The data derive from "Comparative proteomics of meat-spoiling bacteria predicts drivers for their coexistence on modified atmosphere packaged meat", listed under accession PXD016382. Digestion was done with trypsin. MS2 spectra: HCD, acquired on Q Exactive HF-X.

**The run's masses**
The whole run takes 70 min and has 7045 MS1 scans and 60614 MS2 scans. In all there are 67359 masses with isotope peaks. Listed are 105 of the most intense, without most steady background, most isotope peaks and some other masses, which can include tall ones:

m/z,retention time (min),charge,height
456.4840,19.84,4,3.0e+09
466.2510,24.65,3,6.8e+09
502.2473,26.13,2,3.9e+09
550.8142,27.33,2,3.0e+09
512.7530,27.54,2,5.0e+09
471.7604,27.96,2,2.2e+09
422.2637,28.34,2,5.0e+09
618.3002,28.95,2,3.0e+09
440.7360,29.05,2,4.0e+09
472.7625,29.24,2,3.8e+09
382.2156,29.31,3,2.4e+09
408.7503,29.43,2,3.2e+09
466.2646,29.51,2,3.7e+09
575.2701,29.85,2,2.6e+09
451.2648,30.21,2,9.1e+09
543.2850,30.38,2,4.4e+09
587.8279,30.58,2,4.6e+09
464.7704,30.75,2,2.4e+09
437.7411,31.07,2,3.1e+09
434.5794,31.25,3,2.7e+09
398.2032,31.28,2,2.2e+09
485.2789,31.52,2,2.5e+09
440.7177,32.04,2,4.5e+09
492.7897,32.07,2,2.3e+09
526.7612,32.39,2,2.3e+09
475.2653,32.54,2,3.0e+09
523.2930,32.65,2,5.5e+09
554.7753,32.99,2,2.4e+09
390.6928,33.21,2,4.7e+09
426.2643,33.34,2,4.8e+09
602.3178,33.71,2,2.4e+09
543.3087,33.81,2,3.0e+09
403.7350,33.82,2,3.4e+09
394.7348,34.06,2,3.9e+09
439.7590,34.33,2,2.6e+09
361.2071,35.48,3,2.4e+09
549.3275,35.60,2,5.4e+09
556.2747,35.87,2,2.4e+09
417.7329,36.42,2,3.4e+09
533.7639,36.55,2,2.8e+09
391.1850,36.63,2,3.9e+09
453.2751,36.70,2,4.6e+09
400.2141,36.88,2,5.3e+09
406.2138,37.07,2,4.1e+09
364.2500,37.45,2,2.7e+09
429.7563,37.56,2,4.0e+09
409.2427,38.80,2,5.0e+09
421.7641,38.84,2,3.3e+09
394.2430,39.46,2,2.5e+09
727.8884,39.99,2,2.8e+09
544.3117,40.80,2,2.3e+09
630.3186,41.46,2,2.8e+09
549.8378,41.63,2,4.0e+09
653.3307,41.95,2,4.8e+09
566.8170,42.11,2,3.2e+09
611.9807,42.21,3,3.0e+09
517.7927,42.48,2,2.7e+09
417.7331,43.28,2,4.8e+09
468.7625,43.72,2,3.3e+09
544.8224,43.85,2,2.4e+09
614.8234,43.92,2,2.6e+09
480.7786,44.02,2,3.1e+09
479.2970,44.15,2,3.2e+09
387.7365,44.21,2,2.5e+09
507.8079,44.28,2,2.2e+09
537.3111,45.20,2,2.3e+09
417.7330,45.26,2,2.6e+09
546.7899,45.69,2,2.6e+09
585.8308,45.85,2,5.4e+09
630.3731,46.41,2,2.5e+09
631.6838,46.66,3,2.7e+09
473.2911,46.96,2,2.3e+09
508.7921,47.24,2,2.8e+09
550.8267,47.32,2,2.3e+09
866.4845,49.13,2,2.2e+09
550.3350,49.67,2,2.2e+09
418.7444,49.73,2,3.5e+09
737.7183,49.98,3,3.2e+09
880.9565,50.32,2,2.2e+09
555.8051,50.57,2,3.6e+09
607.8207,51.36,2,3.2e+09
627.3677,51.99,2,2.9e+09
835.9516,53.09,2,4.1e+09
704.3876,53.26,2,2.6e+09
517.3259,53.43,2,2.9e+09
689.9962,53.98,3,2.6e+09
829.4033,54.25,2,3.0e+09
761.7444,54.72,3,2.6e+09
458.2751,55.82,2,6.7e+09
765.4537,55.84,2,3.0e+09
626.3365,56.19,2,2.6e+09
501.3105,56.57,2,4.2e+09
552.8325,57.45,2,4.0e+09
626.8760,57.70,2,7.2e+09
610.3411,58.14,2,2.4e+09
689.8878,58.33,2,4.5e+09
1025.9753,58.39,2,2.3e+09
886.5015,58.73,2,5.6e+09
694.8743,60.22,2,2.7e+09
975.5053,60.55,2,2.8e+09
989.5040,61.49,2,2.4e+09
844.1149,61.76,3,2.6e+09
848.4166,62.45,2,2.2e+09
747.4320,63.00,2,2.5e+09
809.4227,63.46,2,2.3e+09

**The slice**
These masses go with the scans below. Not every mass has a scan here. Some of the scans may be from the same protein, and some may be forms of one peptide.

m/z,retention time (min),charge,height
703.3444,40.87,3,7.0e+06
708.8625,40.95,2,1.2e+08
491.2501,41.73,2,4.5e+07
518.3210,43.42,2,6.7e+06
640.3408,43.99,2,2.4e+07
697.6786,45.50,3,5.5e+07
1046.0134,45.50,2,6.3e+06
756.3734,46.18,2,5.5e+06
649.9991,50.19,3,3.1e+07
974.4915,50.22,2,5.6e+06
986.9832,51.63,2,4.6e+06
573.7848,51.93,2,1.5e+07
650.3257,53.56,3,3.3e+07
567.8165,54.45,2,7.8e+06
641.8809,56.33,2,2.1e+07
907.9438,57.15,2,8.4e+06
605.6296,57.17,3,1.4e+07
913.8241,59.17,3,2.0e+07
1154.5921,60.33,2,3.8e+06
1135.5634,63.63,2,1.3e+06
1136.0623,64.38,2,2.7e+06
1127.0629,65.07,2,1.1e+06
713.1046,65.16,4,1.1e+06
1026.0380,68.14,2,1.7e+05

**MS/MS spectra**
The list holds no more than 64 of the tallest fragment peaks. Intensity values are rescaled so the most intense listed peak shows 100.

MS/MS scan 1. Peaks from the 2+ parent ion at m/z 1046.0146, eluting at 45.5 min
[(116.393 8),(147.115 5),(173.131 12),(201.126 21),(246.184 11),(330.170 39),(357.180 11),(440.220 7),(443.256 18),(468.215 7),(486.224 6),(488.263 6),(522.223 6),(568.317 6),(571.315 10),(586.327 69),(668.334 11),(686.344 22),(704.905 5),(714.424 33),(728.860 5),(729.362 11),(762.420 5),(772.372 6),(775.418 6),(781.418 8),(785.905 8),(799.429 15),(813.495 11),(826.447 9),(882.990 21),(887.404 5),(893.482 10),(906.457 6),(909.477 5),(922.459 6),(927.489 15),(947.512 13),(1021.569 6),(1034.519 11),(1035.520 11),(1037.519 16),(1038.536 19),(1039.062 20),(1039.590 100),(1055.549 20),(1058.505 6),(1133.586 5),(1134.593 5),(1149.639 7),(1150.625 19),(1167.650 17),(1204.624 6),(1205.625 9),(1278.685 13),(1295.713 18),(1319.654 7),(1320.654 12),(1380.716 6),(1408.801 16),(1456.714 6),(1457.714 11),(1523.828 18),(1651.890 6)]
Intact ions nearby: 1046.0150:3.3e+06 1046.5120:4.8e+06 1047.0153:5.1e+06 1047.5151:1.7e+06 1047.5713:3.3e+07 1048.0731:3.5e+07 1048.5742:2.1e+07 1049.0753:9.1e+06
Match: FTSADIHDAVQMTSVNQAR
Estimated probability: 0.90
Labelled peaks: 1035.520 -> y9+i; 1034.519 -> y9; 1205.625 -> y11+i; 1319.654 -> y12; 522.223 -> b5; 775.418 -> y7; 906.457 -> y8; 1204.624 -> y11; 1456.714 -> y13; 772.372 -> b7; 488.263 -> y4; 1134.593 -> y10+i; 887.404 -> b8; 1133.586 -> y10; 728.860 -> y13(2+)

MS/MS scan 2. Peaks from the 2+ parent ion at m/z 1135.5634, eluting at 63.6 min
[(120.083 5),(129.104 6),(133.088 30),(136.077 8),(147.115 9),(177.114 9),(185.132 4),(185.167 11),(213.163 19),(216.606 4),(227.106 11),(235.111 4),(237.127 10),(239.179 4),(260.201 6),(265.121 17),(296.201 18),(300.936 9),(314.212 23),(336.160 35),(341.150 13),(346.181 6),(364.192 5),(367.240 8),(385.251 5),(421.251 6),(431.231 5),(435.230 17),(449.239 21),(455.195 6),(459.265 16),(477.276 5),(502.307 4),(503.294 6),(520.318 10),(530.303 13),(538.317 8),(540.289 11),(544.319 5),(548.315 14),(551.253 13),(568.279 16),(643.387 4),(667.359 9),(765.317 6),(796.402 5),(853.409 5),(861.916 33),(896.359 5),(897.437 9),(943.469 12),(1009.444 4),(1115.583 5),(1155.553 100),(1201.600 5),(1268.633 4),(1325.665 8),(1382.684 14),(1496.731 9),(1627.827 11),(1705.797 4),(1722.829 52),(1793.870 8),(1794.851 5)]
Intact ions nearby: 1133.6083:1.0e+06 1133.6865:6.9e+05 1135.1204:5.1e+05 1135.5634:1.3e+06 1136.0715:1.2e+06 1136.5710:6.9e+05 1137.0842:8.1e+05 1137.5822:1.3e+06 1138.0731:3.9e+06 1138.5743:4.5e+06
Match: LVTYAPENGGLPDFEEFMLK
Estimated probability: 0.45
Lower-ranked matches: LVTYAPENGGIPDFEEFMLK - 0.45
I/L variants: identical fragment masses.
Labelled peaks for the first candidate: 1155.553 -> y9; 1722.829 -> y15; 336.160 -> int(TYA); 861.916 -> y15(2+); 314.212 -> b3; 213.163 -> b2; 296.201 -> b3-H2O; 265.121 -> int(TY); 435.230 -> int(VTYA); 568.279 -> int(PENGGL); 459.265 -> b4-H2O; 1382.684 -> y12; 548.315 -> b5; 530.303 -> b5-H2O; 341.150 -> int(PEN); 943.469 -> y7; 185.167 -> a2; 227.106 -> int(PE); 520.318 -> a5; 237.127 -> int(TY-CO); 1496.731 -> y13; 147.115 -> y1; 897.437 -> y16(2+); 667.359 -> y5; 1325.665 -> y11; 1793.870 -> y16; 136.077 -> immonium Y; 538.317 -> y4; 129.104 -> y1-H2O; 346.181 -> int(VTY-H2O); 455.195 -> int(PENGG); 260.201 -> y2; 765.317 -> int(PDFEEF); 853.409 -> y15-NH3(2+); 120.083 -> immonium F; 1115.583 -> b11; 477.276 -> b4; 364.192 -> int(VTY); 796.402 -> y6; 1268.633 -> y10; 235.111 -> int(YA); 1705.797 -> y15-NH3

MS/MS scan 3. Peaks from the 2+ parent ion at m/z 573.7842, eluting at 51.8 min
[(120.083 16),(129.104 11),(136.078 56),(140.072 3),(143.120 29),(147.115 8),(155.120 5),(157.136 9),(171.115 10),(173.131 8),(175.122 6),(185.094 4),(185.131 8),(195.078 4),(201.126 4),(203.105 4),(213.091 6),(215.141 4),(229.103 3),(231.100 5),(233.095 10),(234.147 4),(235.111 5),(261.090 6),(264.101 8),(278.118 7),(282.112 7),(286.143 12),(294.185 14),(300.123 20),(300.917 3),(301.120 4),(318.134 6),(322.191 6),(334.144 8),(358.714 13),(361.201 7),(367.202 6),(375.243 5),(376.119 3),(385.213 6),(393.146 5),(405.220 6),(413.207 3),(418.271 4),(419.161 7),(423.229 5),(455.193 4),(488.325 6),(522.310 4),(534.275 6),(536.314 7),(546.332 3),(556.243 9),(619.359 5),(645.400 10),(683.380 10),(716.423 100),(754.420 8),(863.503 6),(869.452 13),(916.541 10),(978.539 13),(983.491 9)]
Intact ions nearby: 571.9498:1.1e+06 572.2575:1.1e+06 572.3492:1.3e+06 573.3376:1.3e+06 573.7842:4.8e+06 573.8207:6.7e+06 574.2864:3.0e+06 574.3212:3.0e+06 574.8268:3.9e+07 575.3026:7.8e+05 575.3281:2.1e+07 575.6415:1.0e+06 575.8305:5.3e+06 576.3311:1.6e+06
Match: YNDAFLEFK
Estimated probability: 0.99
Labelled peaks: 136.078 -> immonium Y; 120.083 -> immonium F; 294.185 -> y2; 869.452 -> y7; 129.104 -> y1-H2O; 683.380 -> y5; 983.491 -> y8; 147.115 -> y1; 334.144 -> int(DAF); 754.420 -> y6; 536.314 -> y4; 278.118 -> b2; 261.090 -> b2-NH3; 405.220 -> y3-H2O; 423.229 -> y3; 393.146 -> b3; 301.120 -> int(NDA); 376.119 -> b3-NH3

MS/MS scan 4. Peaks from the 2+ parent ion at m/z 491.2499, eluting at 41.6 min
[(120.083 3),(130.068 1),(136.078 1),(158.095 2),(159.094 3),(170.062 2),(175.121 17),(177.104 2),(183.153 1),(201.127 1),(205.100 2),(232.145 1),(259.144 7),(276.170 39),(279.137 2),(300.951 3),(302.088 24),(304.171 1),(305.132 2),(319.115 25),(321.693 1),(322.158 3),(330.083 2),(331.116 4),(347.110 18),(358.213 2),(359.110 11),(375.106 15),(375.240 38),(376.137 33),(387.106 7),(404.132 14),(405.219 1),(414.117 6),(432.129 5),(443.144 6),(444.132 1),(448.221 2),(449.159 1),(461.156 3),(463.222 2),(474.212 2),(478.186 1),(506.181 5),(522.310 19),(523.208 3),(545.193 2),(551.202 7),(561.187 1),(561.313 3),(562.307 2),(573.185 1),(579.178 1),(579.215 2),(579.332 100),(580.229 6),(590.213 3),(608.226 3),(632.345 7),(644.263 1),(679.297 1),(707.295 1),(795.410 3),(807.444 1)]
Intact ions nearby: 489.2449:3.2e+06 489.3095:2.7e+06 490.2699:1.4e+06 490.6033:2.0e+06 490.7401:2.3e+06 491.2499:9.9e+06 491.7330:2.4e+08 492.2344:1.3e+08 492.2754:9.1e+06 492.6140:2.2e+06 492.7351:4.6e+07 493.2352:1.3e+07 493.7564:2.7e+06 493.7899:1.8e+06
Match: WYALSGER
Estimated probability: 0.90
Labelled peaks: 175.121 -> y1; 632.345 -> y6; 795.410 -> y7; 159.094 -> immonium W; 322.158 -> a2; 158.095 -> y1-NH3; 448.221 -> y4; 136.078 -> immonium Y

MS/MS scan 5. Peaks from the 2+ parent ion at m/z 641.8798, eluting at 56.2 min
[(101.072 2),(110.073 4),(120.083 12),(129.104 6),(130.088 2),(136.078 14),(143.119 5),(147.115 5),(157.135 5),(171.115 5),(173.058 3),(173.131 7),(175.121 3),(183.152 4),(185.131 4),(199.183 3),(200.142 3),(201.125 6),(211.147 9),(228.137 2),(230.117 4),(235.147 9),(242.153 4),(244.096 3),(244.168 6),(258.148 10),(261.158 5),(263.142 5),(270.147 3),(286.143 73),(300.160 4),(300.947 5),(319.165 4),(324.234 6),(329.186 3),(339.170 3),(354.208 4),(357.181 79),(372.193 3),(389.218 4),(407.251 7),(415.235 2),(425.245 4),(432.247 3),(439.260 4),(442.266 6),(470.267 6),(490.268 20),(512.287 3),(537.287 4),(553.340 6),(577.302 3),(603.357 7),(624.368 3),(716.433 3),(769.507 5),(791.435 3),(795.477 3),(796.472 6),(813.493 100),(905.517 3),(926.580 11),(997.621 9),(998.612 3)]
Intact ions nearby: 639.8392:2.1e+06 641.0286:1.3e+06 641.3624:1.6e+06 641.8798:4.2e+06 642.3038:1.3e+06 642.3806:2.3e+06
Match: DGLAIPLITQNK
Estimated probability: 0.99
Labelled peaks: 813.493 -> y7; 357.181 -> b4; 286.143 -> b3; 490.268 -> y4; 926.580 -> y8; 258.148 -> a3; 211.147 -> int(IP); 997.621 -> y9; 603.357 -> y5; 407.251 -> y7(2+); 796.472 -> y7-NH3; 129.104 -> y1-H2O; 324.234 -> int(IPL); 553.340 -> int(PLITQ); 470.267 -> b5; 147.115 -> y1; 157.135 -> int(LA-CO); 171.115 -> int(GL); 143.119 -> int(GL-CO); 261.158 -> y2; 185.131 -> int(LA); 242.153 -> int(GLA); 183.152 -> int(IP-CO); 230.117 -> int(TQ); 389.218 -> y3; 339.170 -> b4-H2O; 372.193 -> y3-NH3; 329.186 -> a4; 716.433 -> y6; 795.477 -> y7-H2O; 173.058 -> b2; 101.072 -> immonium Q; 130.088 -> y1-NH3

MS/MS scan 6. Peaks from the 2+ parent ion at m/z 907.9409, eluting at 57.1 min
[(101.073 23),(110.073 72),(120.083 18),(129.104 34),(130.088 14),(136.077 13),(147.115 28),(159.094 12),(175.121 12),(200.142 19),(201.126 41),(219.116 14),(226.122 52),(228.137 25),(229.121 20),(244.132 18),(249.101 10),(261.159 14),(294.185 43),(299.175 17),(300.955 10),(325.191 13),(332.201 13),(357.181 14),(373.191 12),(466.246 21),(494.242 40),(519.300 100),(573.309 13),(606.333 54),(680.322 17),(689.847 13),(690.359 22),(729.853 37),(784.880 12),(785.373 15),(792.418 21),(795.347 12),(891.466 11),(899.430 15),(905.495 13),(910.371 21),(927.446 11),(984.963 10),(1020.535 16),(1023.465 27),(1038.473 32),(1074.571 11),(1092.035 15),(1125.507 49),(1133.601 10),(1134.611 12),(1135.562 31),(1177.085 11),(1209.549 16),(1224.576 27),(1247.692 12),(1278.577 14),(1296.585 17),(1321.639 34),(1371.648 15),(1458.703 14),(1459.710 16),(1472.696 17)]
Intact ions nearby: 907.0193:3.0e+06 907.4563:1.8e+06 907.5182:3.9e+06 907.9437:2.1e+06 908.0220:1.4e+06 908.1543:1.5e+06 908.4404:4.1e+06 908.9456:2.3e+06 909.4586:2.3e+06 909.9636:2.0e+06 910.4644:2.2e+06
Match: DIQHWDDLWSPQFK
Estimated probability: 0.99
Labelled peaks: 519.300 -> y4; 110.073 -> immonium H; 606.333 -> y5; 226.122 -> int(PQ); 294.185 -> y2; 201.126 -> a2; 494.242 -> b4; 729.853 -> y11(2+); 129.104 -> y1-H2O; 1321.639 -> y10; 1135.562 -> y9; 147.115 -> y1; 1023.465 -> b8; 101.073 -> immonium Q; 792.418 -> y6; 466.246 -> a4; 910.371 -> b7; 229.121 -> b2; 120.083 -> immonium F; 1296.585 -> b10; 680.322 -> b5; 1209.549 -> b9; 1020.535 -> y8; 1459.710 -> y11+i; 785.373 -> y12-NH3(2+); 899.430 -> p-NH3(2+); 1278.577 -> b10-H2O; 357.181 -> b3; 1458.703 -> y11; 130.088 -> y1-NH3; 905.495 -> y7; 373.191 -> int(PQF); 795.347 -> b6; 159.094 -> immonium W; 784.880 -> y12-H2O(2+)

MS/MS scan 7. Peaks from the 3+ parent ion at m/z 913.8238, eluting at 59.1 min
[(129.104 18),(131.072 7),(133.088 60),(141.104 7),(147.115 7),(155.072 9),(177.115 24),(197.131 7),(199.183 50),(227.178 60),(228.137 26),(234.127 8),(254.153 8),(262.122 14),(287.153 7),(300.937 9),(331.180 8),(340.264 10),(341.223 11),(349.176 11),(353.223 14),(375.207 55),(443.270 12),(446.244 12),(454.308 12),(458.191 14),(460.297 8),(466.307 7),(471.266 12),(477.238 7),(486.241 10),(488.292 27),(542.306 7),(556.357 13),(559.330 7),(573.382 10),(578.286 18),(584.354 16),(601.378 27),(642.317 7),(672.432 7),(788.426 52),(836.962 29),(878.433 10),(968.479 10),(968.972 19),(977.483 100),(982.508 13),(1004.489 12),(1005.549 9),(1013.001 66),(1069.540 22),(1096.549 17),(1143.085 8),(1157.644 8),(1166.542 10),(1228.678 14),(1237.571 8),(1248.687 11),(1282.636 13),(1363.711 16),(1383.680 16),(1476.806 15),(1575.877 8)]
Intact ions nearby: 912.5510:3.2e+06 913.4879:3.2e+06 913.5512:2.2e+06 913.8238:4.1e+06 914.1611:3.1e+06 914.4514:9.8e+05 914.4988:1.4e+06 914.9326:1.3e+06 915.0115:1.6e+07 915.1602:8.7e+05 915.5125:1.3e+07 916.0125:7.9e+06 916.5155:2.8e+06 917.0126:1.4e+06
Match: unknown

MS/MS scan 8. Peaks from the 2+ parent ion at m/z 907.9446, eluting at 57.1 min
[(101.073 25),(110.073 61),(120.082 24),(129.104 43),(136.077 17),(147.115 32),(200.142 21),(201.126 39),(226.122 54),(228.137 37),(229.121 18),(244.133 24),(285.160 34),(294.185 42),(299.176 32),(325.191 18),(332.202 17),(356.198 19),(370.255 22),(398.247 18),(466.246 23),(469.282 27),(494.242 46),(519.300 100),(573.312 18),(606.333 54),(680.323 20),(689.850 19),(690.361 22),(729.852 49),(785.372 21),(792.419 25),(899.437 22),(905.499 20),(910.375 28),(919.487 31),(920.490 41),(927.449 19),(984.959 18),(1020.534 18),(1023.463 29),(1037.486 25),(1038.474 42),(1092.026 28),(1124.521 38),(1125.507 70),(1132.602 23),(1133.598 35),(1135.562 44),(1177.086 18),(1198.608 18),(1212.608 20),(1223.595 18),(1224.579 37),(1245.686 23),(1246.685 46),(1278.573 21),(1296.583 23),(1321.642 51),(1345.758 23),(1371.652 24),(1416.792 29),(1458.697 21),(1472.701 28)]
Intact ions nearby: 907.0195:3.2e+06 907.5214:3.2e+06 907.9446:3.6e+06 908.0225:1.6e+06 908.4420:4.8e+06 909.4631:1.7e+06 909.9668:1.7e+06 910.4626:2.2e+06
The same precursor as scan 6 and at about the same time. The peaks in common include scan 6's y5, y6, y7, y8, y9, y10, y11 and y11(2+).
Match: DIQHWDDLWSPQFK
Estimated probability: 0.99
Labelled peaks: 519.300 -> y4; 110.073 -> immonium H; 226.122 -> int(PQ); 606.333 -> y5; 1321.642 -> y10; 729.852 -> y11(2+); 494.242 -> b4; 1135.562 -> y9; 129.104 -> y1-H2O; 294.185 -> y2; 201.126 -> a2; 147.115 -> y1; 1023.463 -> b8; 910.375 -> b7; 792.419 -> y6; 101.073 -> immonium Q; 120.082 -> immonium F; 466.246 -> a4; 1296.583 -> b10; 899.437 -> p-NH3(2+); 1458.697 -> y11; 785.372 -> y12-NH3(2+); 1278.573 -> b10-H2O; 905.499 -> y7; 680.323 -> b5; 1020.534 -> y8; 229.121 -> b2
Probable second peptide in the scan: LAGGVAVINVGAATETELK [z=2] - 299.176 -> b4; 398.247 -> b5; 469.282 -> b6; 919.487 -> y9; 1132.602 -> y11; 1245.686 -> y12

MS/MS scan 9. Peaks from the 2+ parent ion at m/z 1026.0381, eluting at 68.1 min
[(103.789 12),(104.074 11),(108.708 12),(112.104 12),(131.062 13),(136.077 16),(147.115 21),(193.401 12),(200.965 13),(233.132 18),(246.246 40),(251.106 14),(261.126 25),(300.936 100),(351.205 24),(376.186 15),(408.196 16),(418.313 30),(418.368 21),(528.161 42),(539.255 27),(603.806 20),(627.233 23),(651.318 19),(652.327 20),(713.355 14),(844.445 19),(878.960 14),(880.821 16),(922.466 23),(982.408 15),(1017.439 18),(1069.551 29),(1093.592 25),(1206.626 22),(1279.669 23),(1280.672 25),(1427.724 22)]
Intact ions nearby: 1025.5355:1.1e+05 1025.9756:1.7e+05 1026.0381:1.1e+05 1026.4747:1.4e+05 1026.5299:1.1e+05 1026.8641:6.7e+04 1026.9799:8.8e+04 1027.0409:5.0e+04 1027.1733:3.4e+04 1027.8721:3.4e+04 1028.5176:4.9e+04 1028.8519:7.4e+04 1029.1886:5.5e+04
Match: YSLPYFWGTLGIIYNDK as its M+1 isotope
Estimated probability: 0.90
Labelled peaks: 539.255 -> y4; 1093.592 -> y10; 1280.672 -> y11+i; 1279.669 -> y11; 147.115 -> y1; 652.327 -> y5; 136.077 -> immonium Y; 376.186 -> y3; 251.106 -> b2

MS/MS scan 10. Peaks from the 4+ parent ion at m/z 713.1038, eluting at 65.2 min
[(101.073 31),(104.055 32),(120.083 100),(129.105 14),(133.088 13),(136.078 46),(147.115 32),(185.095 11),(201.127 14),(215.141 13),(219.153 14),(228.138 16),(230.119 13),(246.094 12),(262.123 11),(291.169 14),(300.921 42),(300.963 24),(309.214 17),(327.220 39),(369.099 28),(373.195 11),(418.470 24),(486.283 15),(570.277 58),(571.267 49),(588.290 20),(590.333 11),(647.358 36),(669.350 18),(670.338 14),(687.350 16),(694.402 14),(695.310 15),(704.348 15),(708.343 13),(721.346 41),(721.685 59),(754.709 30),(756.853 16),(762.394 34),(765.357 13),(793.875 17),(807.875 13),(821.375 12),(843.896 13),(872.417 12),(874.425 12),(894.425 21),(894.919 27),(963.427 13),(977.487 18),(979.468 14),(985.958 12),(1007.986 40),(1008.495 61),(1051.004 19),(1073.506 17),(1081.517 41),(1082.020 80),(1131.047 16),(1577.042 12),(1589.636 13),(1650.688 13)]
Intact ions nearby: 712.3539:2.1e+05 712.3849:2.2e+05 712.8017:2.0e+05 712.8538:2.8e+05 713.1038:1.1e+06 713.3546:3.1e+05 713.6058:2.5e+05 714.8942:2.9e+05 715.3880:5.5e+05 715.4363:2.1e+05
Match: unidentified

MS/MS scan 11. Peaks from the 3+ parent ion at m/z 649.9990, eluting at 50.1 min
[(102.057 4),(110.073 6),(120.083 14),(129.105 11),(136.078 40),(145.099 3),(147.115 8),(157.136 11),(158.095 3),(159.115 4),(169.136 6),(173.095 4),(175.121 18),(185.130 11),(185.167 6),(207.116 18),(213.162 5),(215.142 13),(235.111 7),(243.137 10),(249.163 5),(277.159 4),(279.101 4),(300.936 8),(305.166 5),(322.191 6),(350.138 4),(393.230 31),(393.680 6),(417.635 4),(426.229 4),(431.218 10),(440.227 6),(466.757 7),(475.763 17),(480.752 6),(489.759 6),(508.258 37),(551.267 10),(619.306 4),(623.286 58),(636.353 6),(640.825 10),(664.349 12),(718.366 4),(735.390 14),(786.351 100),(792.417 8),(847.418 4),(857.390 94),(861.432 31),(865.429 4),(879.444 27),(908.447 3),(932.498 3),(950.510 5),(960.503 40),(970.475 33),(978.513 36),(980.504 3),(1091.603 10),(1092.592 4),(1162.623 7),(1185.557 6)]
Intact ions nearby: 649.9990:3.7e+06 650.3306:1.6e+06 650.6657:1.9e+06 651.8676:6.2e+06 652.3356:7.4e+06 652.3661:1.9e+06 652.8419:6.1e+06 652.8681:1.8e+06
Match: LENGHLAGSVLAYDDAFR
Estimated probability: 0.99
Labelled peaks: 786.351 -> y6; 857.390 -> y7; 623.286 -> y5; 136.078 -> immonium Y; 960.503 -> b10-H2O; 508.258 -> y4; 978.513 -> b10; 970.475 -> y8; 861.432 -> b9-H2O; 393.230 -> y3; 879.444 -> b9; 207.116 -> int(AY-CO); 175.121 -> y1; 735.390 -> b7; 120.083 -> immonium F; 215.142 -> a2; 664.349 -> b6; 185.130 -> int(LA); 157.136 -> int(LA-CO); 551.267 -> b5; 243.137 -> b2; 1091.603 -> b11; 431.218 -> b9-H2O(2+); 792.417 -> b8; 235.111 -> int(AY); 185.167 -> int(VL-CO); 110.073 -> immonium H; 322.191 -> y2; 440.227 -> b9(2+); 480.752 -> b10-H2O(2+); 393.680 -> y6(2+); 489.759 -> b10(2+); 636.353 -> a6; 213.162 -> int(VL); 305.166 -> y2-NH3; 279.101 -> int(YD); 102.057 -> immonium E; 718.366 -> b7-NH3; 350.138 -> int(AYD); 158.095 -> y1-NH3

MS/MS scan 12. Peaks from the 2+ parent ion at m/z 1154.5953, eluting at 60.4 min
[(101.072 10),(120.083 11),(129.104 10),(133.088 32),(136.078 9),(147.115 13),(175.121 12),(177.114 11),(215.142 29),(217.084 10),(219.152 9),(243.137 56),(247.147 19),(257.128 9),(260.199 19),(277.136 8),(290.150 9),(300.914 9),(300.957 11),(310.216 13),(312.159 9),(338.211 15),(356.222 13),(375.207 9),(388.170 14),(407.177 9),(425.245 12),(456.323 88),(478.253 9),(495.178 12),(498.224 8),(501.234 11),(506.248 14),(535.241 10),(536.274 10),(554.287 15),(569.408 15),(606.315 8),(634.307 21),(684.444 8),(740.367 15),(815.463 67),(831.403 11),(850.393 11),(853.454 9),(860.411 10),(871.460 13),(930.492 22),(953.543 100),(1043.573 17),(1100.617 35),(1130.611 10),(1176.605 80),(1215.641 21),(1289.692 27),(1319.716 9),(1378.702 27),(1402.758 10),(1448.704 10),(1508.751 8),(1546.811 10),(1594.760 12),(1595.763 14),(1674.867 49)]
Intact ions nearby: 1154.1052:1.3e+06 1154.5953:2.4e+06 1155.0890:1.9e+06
Match: VFMGAQPEEYIIDPDTELLK
Estimated probability: 0.99
Labelled peaks: 815.463 -> y7; 1674.867 -> y14; 1378.702 -> b12; 930.492 -> y8; 634.307 -> b6; 260.199 -> y2; 247.147 -> b2; 1043.573 -> y9; 338.211 -> int(ELL-H2O); 388.170 -> int(MGAQ); 506.248 -> b5; 356.222 -> int(ELL); 147.115 -> y1; 120.083 -> immonium F; 101.072 -> immonium Q; 129.104 -> y1-H2O; 860.411 -> b8; 136.078 -> immonium Y; 219.152 -> a2; 407.177 -> int(FMGA); 257.128 -> int(GAQ); 1319.716 -> y11; 478.253 -> a5; 606.315 -> a6

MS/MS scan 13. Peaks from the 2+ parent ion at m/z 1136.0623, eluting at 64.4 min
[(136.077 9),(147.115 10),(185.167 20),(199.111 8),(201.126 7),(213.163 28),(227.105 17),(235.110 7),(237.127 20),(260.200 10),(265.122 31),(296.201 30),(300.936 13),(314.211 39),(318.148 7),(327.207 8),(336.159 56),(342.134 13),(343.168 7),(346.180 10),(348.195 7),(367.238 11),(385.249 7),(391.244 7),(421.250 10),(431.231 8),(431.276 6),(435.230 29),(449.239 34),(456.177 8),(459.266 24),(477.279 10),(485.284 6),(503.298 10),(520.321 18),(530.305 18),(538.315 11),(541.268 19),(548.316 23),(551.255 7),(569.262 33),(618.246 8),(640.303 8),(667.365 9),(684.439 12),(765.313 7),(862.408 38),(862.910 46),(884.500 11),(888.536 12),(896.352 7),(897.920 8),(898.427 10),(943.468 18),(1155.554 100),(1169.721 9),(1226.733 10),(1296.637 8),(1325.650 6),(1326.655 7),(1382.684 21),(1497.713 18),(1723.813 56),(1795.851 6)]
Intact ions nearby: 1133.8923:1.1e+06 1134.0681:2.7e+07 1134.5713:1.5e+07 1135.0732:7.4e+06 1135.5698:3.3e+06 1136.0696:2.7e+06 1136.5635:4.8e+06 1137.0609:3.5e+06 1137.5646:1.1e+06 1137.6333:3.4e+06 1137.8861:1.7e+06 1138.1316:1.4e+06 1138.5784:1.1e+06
Match: LVTYAPEN[+0.9840]GGLPDFEEFMLK
Estimated probability: 0.50
Lower-ranked matches: LVTYAPEN[+0.9840]GGIPDFEEFMLK - 0.50
I/L variants: identical fragment masses.
Labelled peaks for the first candidate: 1155.554 -> y9; 336.159 -> int(TYA); 1723.813 -> y15; 862.910 -> y15(2+)+i; 314.211 -> b3; 862.408 -> y15(2+); 569.262 -> int(PEN[+0.9840]GGL); 265.122 -> int(TY); 296.201 -> b3-H2O; 435.230 -> int(VTYA); 213.163 -> b2; 459.266 -> b4-H2O; 548.316 -> b5; 1382.684 -> y12; 185.167 -> a2; 237.127 -> int(TY-CO); 520.321 -> a5; 943.468 -> y7; 530.305 -> b5-H2O; 1497.713 -> y13; 227.105 -> int(PE); 342.134 -> int(PEN[+0.9840]); 538.315 -> y4; 477.279 -> b4; 260.200 -> y2; 147.115 -> y1; 898.427 -> y16(2+)+i; 136.077 -> immonium Y; 456.177 -> int(PEN[+0.9840]GG); 897.920 -> y16(2+); 199.111 -> int(PE-CO); 618.246 -> int(PDFEE); 391.244 -> y3; 318.148 -> int(TYA-H2O); 235.110 -> int(YA); 201.126 -> int(VT); 343.168 -> int(N[+0.9840]GGL)

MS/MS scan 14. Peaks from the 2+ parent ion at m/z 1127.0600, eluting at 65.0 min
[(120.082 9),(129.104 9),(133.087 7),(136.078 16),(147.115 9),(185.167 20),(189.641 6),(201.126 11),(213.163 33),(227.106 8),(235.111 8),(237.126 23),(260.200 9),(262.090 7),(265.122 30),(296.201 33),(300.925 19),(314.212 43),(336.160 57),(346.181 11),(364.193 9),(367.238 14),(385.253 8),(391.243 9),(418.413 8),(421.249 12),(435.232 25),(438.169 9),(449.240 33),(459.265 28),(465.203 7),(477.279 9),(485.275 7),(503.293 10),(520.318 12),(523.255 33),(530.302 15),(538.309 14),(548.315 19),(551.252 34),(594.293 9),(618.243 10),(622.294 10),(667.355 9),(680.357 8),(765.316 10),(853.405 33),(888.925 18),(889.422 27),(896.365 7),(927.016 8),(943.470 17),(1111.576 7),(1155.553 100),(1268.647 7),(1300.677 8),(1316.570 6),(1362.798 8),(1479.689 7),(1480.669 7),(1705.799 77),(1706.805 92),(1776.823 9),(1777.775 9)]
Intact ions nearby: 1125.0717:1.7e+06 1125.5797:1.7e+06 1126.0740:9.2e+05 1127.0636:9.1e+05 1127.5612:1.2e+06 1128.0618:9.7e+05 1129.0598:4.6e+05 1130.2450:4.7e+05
Match: LVTYAPEN[-17.0265]GGLPDFEEFMLK
Estimated probability: 0.35
Lower-ranked matches: LVTYAPEN[-17.0265]GGIPDFEEFMLK - 0.35
I/L variants: identical fragment masses.
Labelled peaks for the first candidate: 1155.553 -> y9; 1706.805 -> y15+i; 1705.799 -> y15; 336.160 -> int(TYA); 314.212 -> b3; 551.252 -> int(PEN[-17.0265]GGL); 213.163 -> b2; 296.201 -> b3-H2O; 853.405 -> y15(2+); 265.122 -> int(TY); 459.265 -> b4-H2O; 889.422 -> y16(2+)+i; 435.232 -> int(VTYA); 237.126 -> int(TY-CO); 185.167 -> a2; 548.315 -> b5; 888.925 -> y16(2+); 943.470 -> y7; 136.078 -> immonium Y; 530.302 -> b5-H2O; 538.309 -> y4; 520.318 -> a5; 201.126 -> int(VT); 346.181 -> int(VTY-H2O); 765.316 -> int(PDFEEF); 477.279 -> b4; 1776.823 -> y16; 147.115 -> y1; 120.082 -> immonium F; 438.169 -> int(PEN[-17.0265]GG); 260.200 -> y2; 129.104 -> y1-H2O; 364.193 -> int(VTY); 667.355 -> y5; 391.243 -> y3; 227.106 -> int(PE); 235.111 -> int(YA); 1479.689 -> y13; 1268.647 -> y10

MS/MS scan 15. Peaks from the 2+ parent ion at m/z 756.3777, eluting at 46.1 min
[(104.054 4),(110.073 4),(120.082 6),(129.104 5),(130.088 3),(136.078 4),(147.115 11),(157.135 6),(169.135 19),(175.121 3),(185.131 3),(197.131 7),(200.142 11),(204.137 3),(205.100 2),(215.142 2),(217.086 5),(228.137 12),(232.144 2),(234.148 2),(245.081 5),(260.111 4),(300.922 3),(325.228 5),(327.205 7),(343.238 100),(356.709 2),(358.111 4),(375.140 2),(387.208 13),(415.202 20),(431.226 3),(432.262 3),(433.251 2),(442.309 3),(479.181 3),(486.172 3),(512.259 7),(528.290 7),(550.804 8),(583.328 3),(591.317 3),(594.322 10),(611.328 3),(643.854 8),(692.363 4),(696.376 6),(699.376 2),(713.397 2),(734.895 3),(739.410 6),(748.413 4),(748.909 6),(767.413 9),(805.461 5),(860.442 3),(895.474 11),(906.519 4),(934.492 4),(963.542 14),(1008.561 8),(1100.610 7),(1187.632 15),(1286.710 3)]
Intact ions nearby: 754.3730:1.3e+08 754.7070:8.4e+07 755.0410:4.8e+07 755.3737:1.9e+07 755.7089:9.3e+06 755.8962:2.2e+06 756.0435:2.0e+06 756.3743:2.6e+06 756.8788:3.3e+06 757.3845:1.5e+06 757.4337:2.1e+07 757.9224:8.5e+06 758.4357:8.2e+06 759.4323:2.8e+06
Match: EDMQLQATYSLGR
Estimated probability: 0.90
Labelled peaks: 895.474 -> y8; 767.413 -> y7; 1008.561 -> y9; 696.376 -> y6; 217.086 -> a2; 245.081 -> b2; 136.078 -> immonium Y; 104.054 -> immonium M; 358.111 -> b3-H2O; 486.172 -> b4-H2O; 432.262 -> y4; 175.121 -> y1; 232.144 -> y2

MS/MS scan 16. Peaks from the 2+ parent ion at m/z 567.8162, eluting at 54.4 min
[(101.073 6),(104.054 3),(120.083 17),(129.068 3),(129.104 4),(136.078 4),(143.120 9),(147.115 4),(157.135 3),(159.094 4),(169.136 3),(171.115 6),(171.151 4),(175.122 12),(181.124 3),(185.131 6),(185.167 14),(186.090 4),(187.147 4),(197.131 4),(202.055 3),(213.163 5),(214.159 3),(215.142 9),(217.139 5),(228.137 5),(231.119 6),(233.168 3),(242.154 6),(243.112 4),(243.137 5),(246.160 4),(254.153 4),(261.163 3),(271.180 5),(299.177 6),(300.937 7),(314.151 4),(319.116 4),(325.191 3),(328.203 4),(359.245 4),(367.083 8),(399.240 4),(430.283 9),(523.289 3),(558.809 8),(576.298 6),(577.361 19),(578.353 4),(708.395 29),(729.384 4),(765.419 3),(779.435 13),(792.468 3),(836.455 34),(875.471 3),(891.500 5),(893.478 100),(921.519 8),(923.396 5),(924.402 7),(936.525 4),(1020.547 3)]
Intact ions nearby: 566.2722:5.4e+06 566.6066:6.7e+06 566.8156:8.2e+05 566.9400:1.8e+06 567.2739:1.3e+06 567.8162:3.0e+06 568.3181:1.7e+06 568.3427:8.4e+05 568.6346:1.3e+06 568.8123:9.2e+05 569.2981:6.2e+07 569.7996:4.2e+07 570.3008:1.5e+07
Match: no confident match

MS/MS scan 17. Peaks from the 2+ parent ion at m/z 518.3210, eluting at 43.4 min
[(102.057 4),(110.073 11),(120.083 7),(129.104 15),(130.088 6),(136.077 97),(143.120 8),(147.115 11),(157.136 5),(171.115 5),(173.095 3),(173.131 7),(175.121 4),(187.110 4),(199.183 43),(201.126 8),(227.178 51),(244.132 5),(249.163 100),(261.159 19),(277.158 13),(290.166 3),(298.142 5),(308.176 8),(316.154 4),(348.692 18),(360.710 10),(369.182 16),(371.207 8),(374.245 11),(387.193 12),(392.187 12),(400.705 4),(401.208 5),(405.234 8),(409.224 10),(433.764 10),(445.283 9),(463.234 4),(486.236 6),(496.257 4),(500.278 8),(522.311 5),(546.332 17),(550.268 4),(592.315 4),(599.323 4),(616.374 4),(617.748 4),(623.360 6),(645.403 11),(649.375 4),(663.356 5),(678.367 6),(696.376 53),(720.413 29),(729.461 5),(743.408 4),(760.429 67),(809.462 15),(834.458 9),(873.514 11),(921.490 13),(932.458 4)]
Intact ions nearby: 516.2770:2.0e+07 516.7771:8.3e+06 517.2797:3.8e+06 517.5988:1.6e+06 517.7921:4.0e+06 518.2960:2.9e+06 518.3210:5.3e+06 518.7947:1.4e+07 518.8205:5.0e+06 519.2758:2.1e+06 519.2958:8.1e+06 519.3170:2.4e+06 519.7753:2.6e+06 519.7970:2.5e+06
Match: LLLPIDHSK
Estimated probability: 0.99
Labelled peaks: 696.376 -> y6; 227.178 -> b2; 199.183 -> a2; 348.692 -> y6(2+); 129.104 -> y1-H2O; 809.462 -> y7; 110.073 -> immonium H; 147.115 -> y1; 371.207 -> y3; 405.234 -> y7(2+); 678.367 -> y6-H2O; 486.236 -> y4; 130.088 -> y1-NH3; 550.268 -> int(PIDHS); 599.323 -> y5; 463.234 -> int(PIDH)
Probable second peptide in the scan: YIDVTALNK [z=2] - 261.159 -> y2; 277.158 -> b2; 374.245 -> y3; 392.187 -> b3; 445.283 -> y4; 546.332 -> y5; 645.403 -> y6; 760.429 -> y7; 873.514 -> y8

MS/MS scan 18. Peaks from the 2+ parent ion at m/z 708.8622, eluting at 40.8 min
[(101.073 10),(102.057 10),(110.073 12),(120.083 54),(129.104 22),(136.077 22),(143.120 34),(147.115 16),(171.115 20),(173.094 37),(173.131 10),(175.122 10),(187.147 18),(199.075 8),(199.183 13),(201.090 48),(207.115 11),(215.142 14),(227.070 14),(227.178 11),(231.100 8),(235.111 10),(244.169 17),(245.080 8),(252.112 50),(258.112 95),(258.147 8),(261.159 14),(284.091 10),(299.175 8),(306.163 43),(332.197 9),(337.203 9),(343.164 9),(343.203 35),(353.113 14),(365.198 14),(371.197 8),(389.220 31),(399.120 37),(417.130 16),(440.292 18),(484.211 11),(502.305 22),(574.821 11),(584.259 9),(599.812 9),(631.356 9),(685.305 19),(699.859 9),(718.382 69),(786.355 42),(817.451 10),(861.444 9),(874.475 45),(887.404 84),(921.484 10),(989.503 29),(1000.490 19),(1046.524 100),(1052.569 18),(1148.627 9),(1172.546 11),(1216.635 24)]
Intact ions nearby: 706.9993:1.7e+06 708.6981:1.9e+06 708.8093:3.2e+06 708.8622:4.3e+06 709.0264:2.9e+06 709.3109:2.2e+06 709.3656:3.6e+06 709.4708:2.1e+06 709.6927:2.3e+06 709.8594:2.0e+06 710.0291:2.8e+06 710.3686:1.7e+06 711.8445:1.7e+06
Match: AEGLGDGVSELGGQK
Estimated probability: 0.99
Labelled peaks: 1046.524 -> y11; 258.112 -> b3; 718.382 -> y7; 201.090 -> b2; 874.475 -> y9; 173.094 -> a2; 343.203 -> a4; 143.120 -> int(GL-CO); 389.220 -> y4; 989.503 -> y10; 1216.635 -> y13; 129.104 -> y1-H2O; 502.305 -> y5; 171.115 -> int(GL); 147.115 -> y1; 817.451 -> y8; 101.073 -> immonium Q; 102.057 -> immonium E; 699.859 -> p-H2O(2+); 631.356 -> y6; 343.164 -> int(GLGD); 599.812 -> y13-H2O(2+); 332.197 -> y3; 371.197 -> b4; 258.147 -> y2-NH3
Probable second peptide in the scan: EDGDITTTYDMR [z=2] - 175.122 -> y1; 245.080 -> b2; 306.163 -> y2; 417.130 -> b4; 584.259 -> y4; 685.305 -> y5; 786.355 -> y6; 887.404 -> y7; 1000.490 -> y8; 1172.546 -> y10

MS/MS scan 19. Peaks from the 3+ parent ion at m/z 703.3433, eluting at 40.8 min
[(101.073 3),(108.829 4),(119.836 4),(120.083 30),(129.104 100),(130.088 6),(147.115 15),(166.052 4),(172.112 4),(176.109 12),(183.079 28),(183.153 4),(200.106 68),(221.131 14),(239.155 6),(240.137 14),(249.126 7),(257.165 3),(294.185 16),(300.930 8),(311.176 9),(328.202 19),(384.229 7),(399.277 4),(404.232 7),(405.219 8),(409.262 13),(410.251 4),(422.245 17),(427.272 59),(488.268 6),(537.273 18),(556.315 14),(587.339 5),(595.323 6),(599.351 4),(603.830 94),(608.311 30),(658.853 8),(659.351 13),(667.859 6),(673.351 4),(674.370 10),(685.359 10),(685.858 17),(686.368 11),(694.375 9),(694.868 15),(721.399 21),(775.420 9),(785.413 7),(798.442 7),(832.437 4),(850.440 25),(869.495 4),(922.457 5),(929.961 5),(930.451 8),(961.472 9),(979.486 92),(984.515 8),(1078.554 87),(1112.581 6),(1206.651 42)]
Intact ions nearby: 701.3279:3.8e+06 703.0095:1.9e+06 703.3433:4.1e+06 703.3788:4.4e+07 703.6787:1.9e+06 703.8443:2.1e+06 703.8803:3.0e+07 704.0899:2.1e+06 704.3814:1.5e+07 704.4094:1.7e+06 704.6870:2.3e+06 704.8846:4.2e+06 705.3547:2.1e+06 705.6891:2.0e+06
Match: FTSADIHDAVQM[+15.9949]TSVNQAR as its M+1 isotope
Estimated probability: 0.25
Labelled peaks: 120.083 -> immonium F; 221.131 -> a2; 674.370 -> y6; 775.420 -> y7; 249.126 -> b2; 922.457 -> y8

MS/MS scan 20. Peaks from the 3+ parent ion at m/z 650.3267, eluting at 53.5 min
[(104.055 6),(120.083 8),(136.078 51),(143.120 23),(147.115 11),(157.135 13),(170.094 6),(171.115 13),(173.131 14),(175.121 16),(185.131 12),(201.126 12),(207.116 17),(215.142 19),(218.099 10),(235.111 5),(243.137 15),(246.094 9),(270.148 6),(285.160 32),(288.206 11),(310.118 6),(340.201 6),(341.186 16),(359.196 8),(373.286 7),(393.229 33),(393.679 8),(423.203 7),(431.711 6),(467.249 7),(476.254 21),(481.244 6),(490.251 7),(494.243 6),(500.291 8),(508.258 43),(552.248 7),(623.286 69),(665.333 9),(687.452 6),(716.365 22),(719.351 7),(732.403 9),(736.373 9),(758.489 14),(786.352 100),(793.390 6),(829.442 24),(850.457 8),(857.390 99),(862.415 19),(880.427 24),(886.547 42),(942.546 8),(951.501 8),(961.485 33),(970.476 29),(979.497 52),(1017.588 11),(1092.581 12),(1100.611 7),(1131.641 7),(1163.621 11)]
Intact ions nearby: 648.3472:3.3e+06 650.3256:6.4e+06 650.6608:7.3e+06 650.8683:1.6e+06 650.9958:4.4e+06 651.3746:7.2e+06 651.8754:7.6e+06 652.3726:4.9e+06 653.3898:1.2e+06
Against scan 11, the neutral mass is about 0.98 Da heavier. Shared peaks include that scan's y1, y3, y4, y5, y6, y6(2+), y7 and y8. Moved by the same mass: that scan's b5 to 552.248, b6 to 665.333, b7 to 736.373, b8 to 793.390, b9 to 880.427.
Match: LEN[+0.9840]GHLAGSVLAYDDAFR
Estimated probability: 0.95
Labelled peaks: 786.352 -> y6; 857.390 -> y7; 623.286 -> y5; 979.497 -> b10; 136.078 -> immonium Y; 508.258 -> y4; 961.485 -> b10-H2O; 393.229 -> y3; 970.476 -> y8; 880.427 -> b9; 215.142 -> a2; 862.415 -> b9-H2O; 207.116 -> int(AY-CO); 175.121 -> y1; 243.137 -> b2; 157.135 -> int(LA-CO); 1092.581 -> b11; 185.131 -> int(LA); 1163.621 -> b12; 736.373 -> b7; 665.333 -> b6; 393.679 -> y6(2+); 120.083 -> immonium F; 951.501 -> a10; 490.251 -> b10(2+); 719.351 -> b7-NH3; 552.248 -> b5; 423.203 -> int(N[+0.9840]GHL); 431.711 -> b9-H2O(2+); 793.390 -> b8; 481.244 -> b10-H2O(2+); 310.118 -> int(N[+0.9840]GH); 235.111 -> int(AY)

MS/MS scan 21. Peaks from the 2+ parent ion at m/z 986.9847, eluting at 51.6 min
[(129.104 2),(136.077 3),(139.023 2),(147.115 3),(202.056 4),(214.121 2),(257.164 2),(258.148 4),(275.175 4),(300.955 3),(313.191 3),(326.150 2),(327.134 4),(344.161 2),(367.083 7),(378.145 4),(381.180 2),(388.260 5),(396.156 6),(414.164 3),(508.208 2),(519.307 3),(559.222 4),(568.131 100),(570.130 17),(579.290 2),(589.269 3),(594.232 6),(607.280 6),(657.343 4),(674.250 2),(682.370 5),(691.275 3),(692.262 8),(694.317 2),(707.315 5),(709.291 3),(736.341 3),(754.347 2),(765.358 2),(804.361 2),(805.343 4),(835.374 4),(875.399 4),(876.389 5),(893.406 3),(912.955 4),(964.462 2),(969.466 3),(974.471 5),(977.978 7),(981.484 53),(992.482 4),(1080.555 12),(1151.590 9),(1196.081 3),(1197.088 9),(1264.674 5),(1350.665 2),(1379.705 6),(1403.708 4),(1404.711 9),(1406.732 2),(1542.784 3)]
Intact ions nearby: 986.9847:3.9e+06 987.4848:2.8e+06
Match: QGGTSYDLAVPSDYMIQK
Estimated probability: 0.99
Labelled peaks: 981.484 -> y8; 1080.555 -> y9; 1151.590 -> y10; 692.262 -> b7-NH3; 977.978 -> p-H2O(2+); 1379.705 -> y12; 594.232 -> int(PSDYM); 1264.674 -> y11; 707.315 -> int(PSDYMI); 876.389 -> b9-NH3; 682.370 -> y5; 388.260 -> y3; 974.471 -> b10-H2O; 258.148 -> y2-NH3; 275.175 -> y2; 805.343 -> b8-NH3; 327.134 -> b4-NH3; 875.399 -> b9-H2O; 992.482 -> b10; 691.275 -> b7-H2O; 147.115 -> y1; 136.077 -> immonium Y; 414.164 -> b5-NH3; 893.406 -> b9; 519.307 -> y4; 709.291 -> b7; 1542.784 -> y13; 804.361 -> b8-H2O; 344.161 -> b4; 964.462 -> y8-NH3; 257.164 -> y2-H2O; 129.104 -> y1-H2O; 326.150 -> b4-H2O

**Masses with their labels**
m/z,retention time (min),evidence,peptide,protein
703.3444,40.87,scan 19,FTSADIHDAVQM[+15.9949]TSVNQAR as its M+1 isotope (only a guess),"N-acetylglucosamine-6-phosphate deacetylase (A0ABM9V7J8), if the peptide is right"
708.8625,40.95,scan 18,AEGLGDGVSELGGQK,N-acetylglucosamine-6-phosphate deacetylase (A0ABM9V7J8)
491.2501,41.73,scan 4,WYALSGER,N-acetylglucosamine-6-phosphate deacetylase (A0ABM9V7J8)
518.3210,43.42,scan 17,LLLPIDHSK,ABC transporter substrate-binding protein (A0A9Q3SWE9)
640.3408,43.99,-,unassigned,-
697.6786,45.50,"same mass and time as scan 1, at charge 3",FTSADIHDAVQMTSVNQAR,N-acetylglucosamine-6-phosphate deacetylase (A0ABM9V7J8)
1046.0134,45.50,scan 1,FTSADIHDAVQMTSVNQAR,N-acetylglucosamine-6-phosphate deacetylase (A0ABM9V7J8)
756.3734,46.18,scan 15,EDMQLQATYSLGR,N-acetylglucosamine-6-phosphate deacetylase (A0ABM9V7J8)
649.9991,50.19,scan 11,LENGHLAGSVLAYDDAFR,N-acetylglucosamine-6-phosphate deacetylase (A0ABM9V7J8)
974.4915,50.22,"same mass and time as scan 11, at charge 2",LENGHLAGSVLAYDDAFR,N-acetylglucosamine-6-phosphate deacetylase (A0ABM9V7J8)
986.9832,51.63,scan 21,QGGTSYDLAVPSDYMIQK,ABC transporter substrate-binding protein (A0A9Q3SWE9)
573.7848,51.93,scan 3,YNDAFLEFK,ABC transporter substrate-binding protein (A0A9Q3SWE9)
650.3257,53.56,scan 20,LEN[+0.9840]GHLAGSVLAYDDAFR,N-acetylglucosamine-6-phosphate deacetylase (A0ABM9V7J8)
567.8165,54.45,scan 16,unassigned,-
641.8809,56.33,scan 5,DGLAIPLITQNK,ABC transporter substrate-binding protein (A0A9Q3SWE9)
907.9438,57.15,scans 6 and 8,DIQHWDDLWSPQFK,ABC transporter substrate-binding protein (A0A9Q3SWE9)
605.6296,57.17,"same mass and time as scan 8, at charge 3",DIQHWDDLWSPQFK,ABC transporter substrate-binding protein (A0A9Q3SWE9)
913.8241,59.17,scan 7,unassigned,-
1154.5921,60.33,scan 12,VFMGAQPEEYIIDPDTELLK,N-acetylglucosamine-6-phosphate deacetylase (A0ABM9V7J8)
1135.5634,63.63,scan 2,LVTYAPENGGLPDFEEFMLK (I or L uncertain),N-acetylglucosamine-6-phosphate deacetylase (A0ABM9V7J8)
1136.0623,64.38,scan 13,LVTYAPEN[+0.9840]GGLPDFEEFMLK (I or L uncertain),N-acetylglucosamine-6-phosphate deacetylase (A0ABM9V7J8)
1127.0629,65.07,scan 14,LVTYAPEN[-17.0265]GGLPDFEEFMLK (only a guess),"N-acetylglucosamine-6-phosphate deacetylase (A0ABM9V7J8), if the peptide is right"
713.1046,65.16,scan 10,unassigned,-
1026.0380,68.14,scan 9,YSLPYFWGTLGIIYNDK as its M+1 isotope,ABC transporter substrate-binding protein (A0A9Q3SWE9)

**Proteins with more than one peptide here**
- Scans 1, 2, 4, 11, 12, 13, 15, 18 and 20: 7 peptides of N-acetylglucosamine-6-phosphate deacetylase (C122C_1407, A0ABM9V7J8). These scans cover residues 143-162, 164-171, 174-193, 282-296, 306-323, 328-346 and 370-382 of its 388 residues. Scans 14 and 19 may belong here too.
- Scans 3, 5, 6, 8, 9, 17 and 21: 6 peptides of ABC transporter substrate-binding protein (C122C_0255, A0A9Q3SWE9). These scans cover residues 81-98, 104-112, 134-150, 156-169, 180-191 and 347-355 of its 359 residues.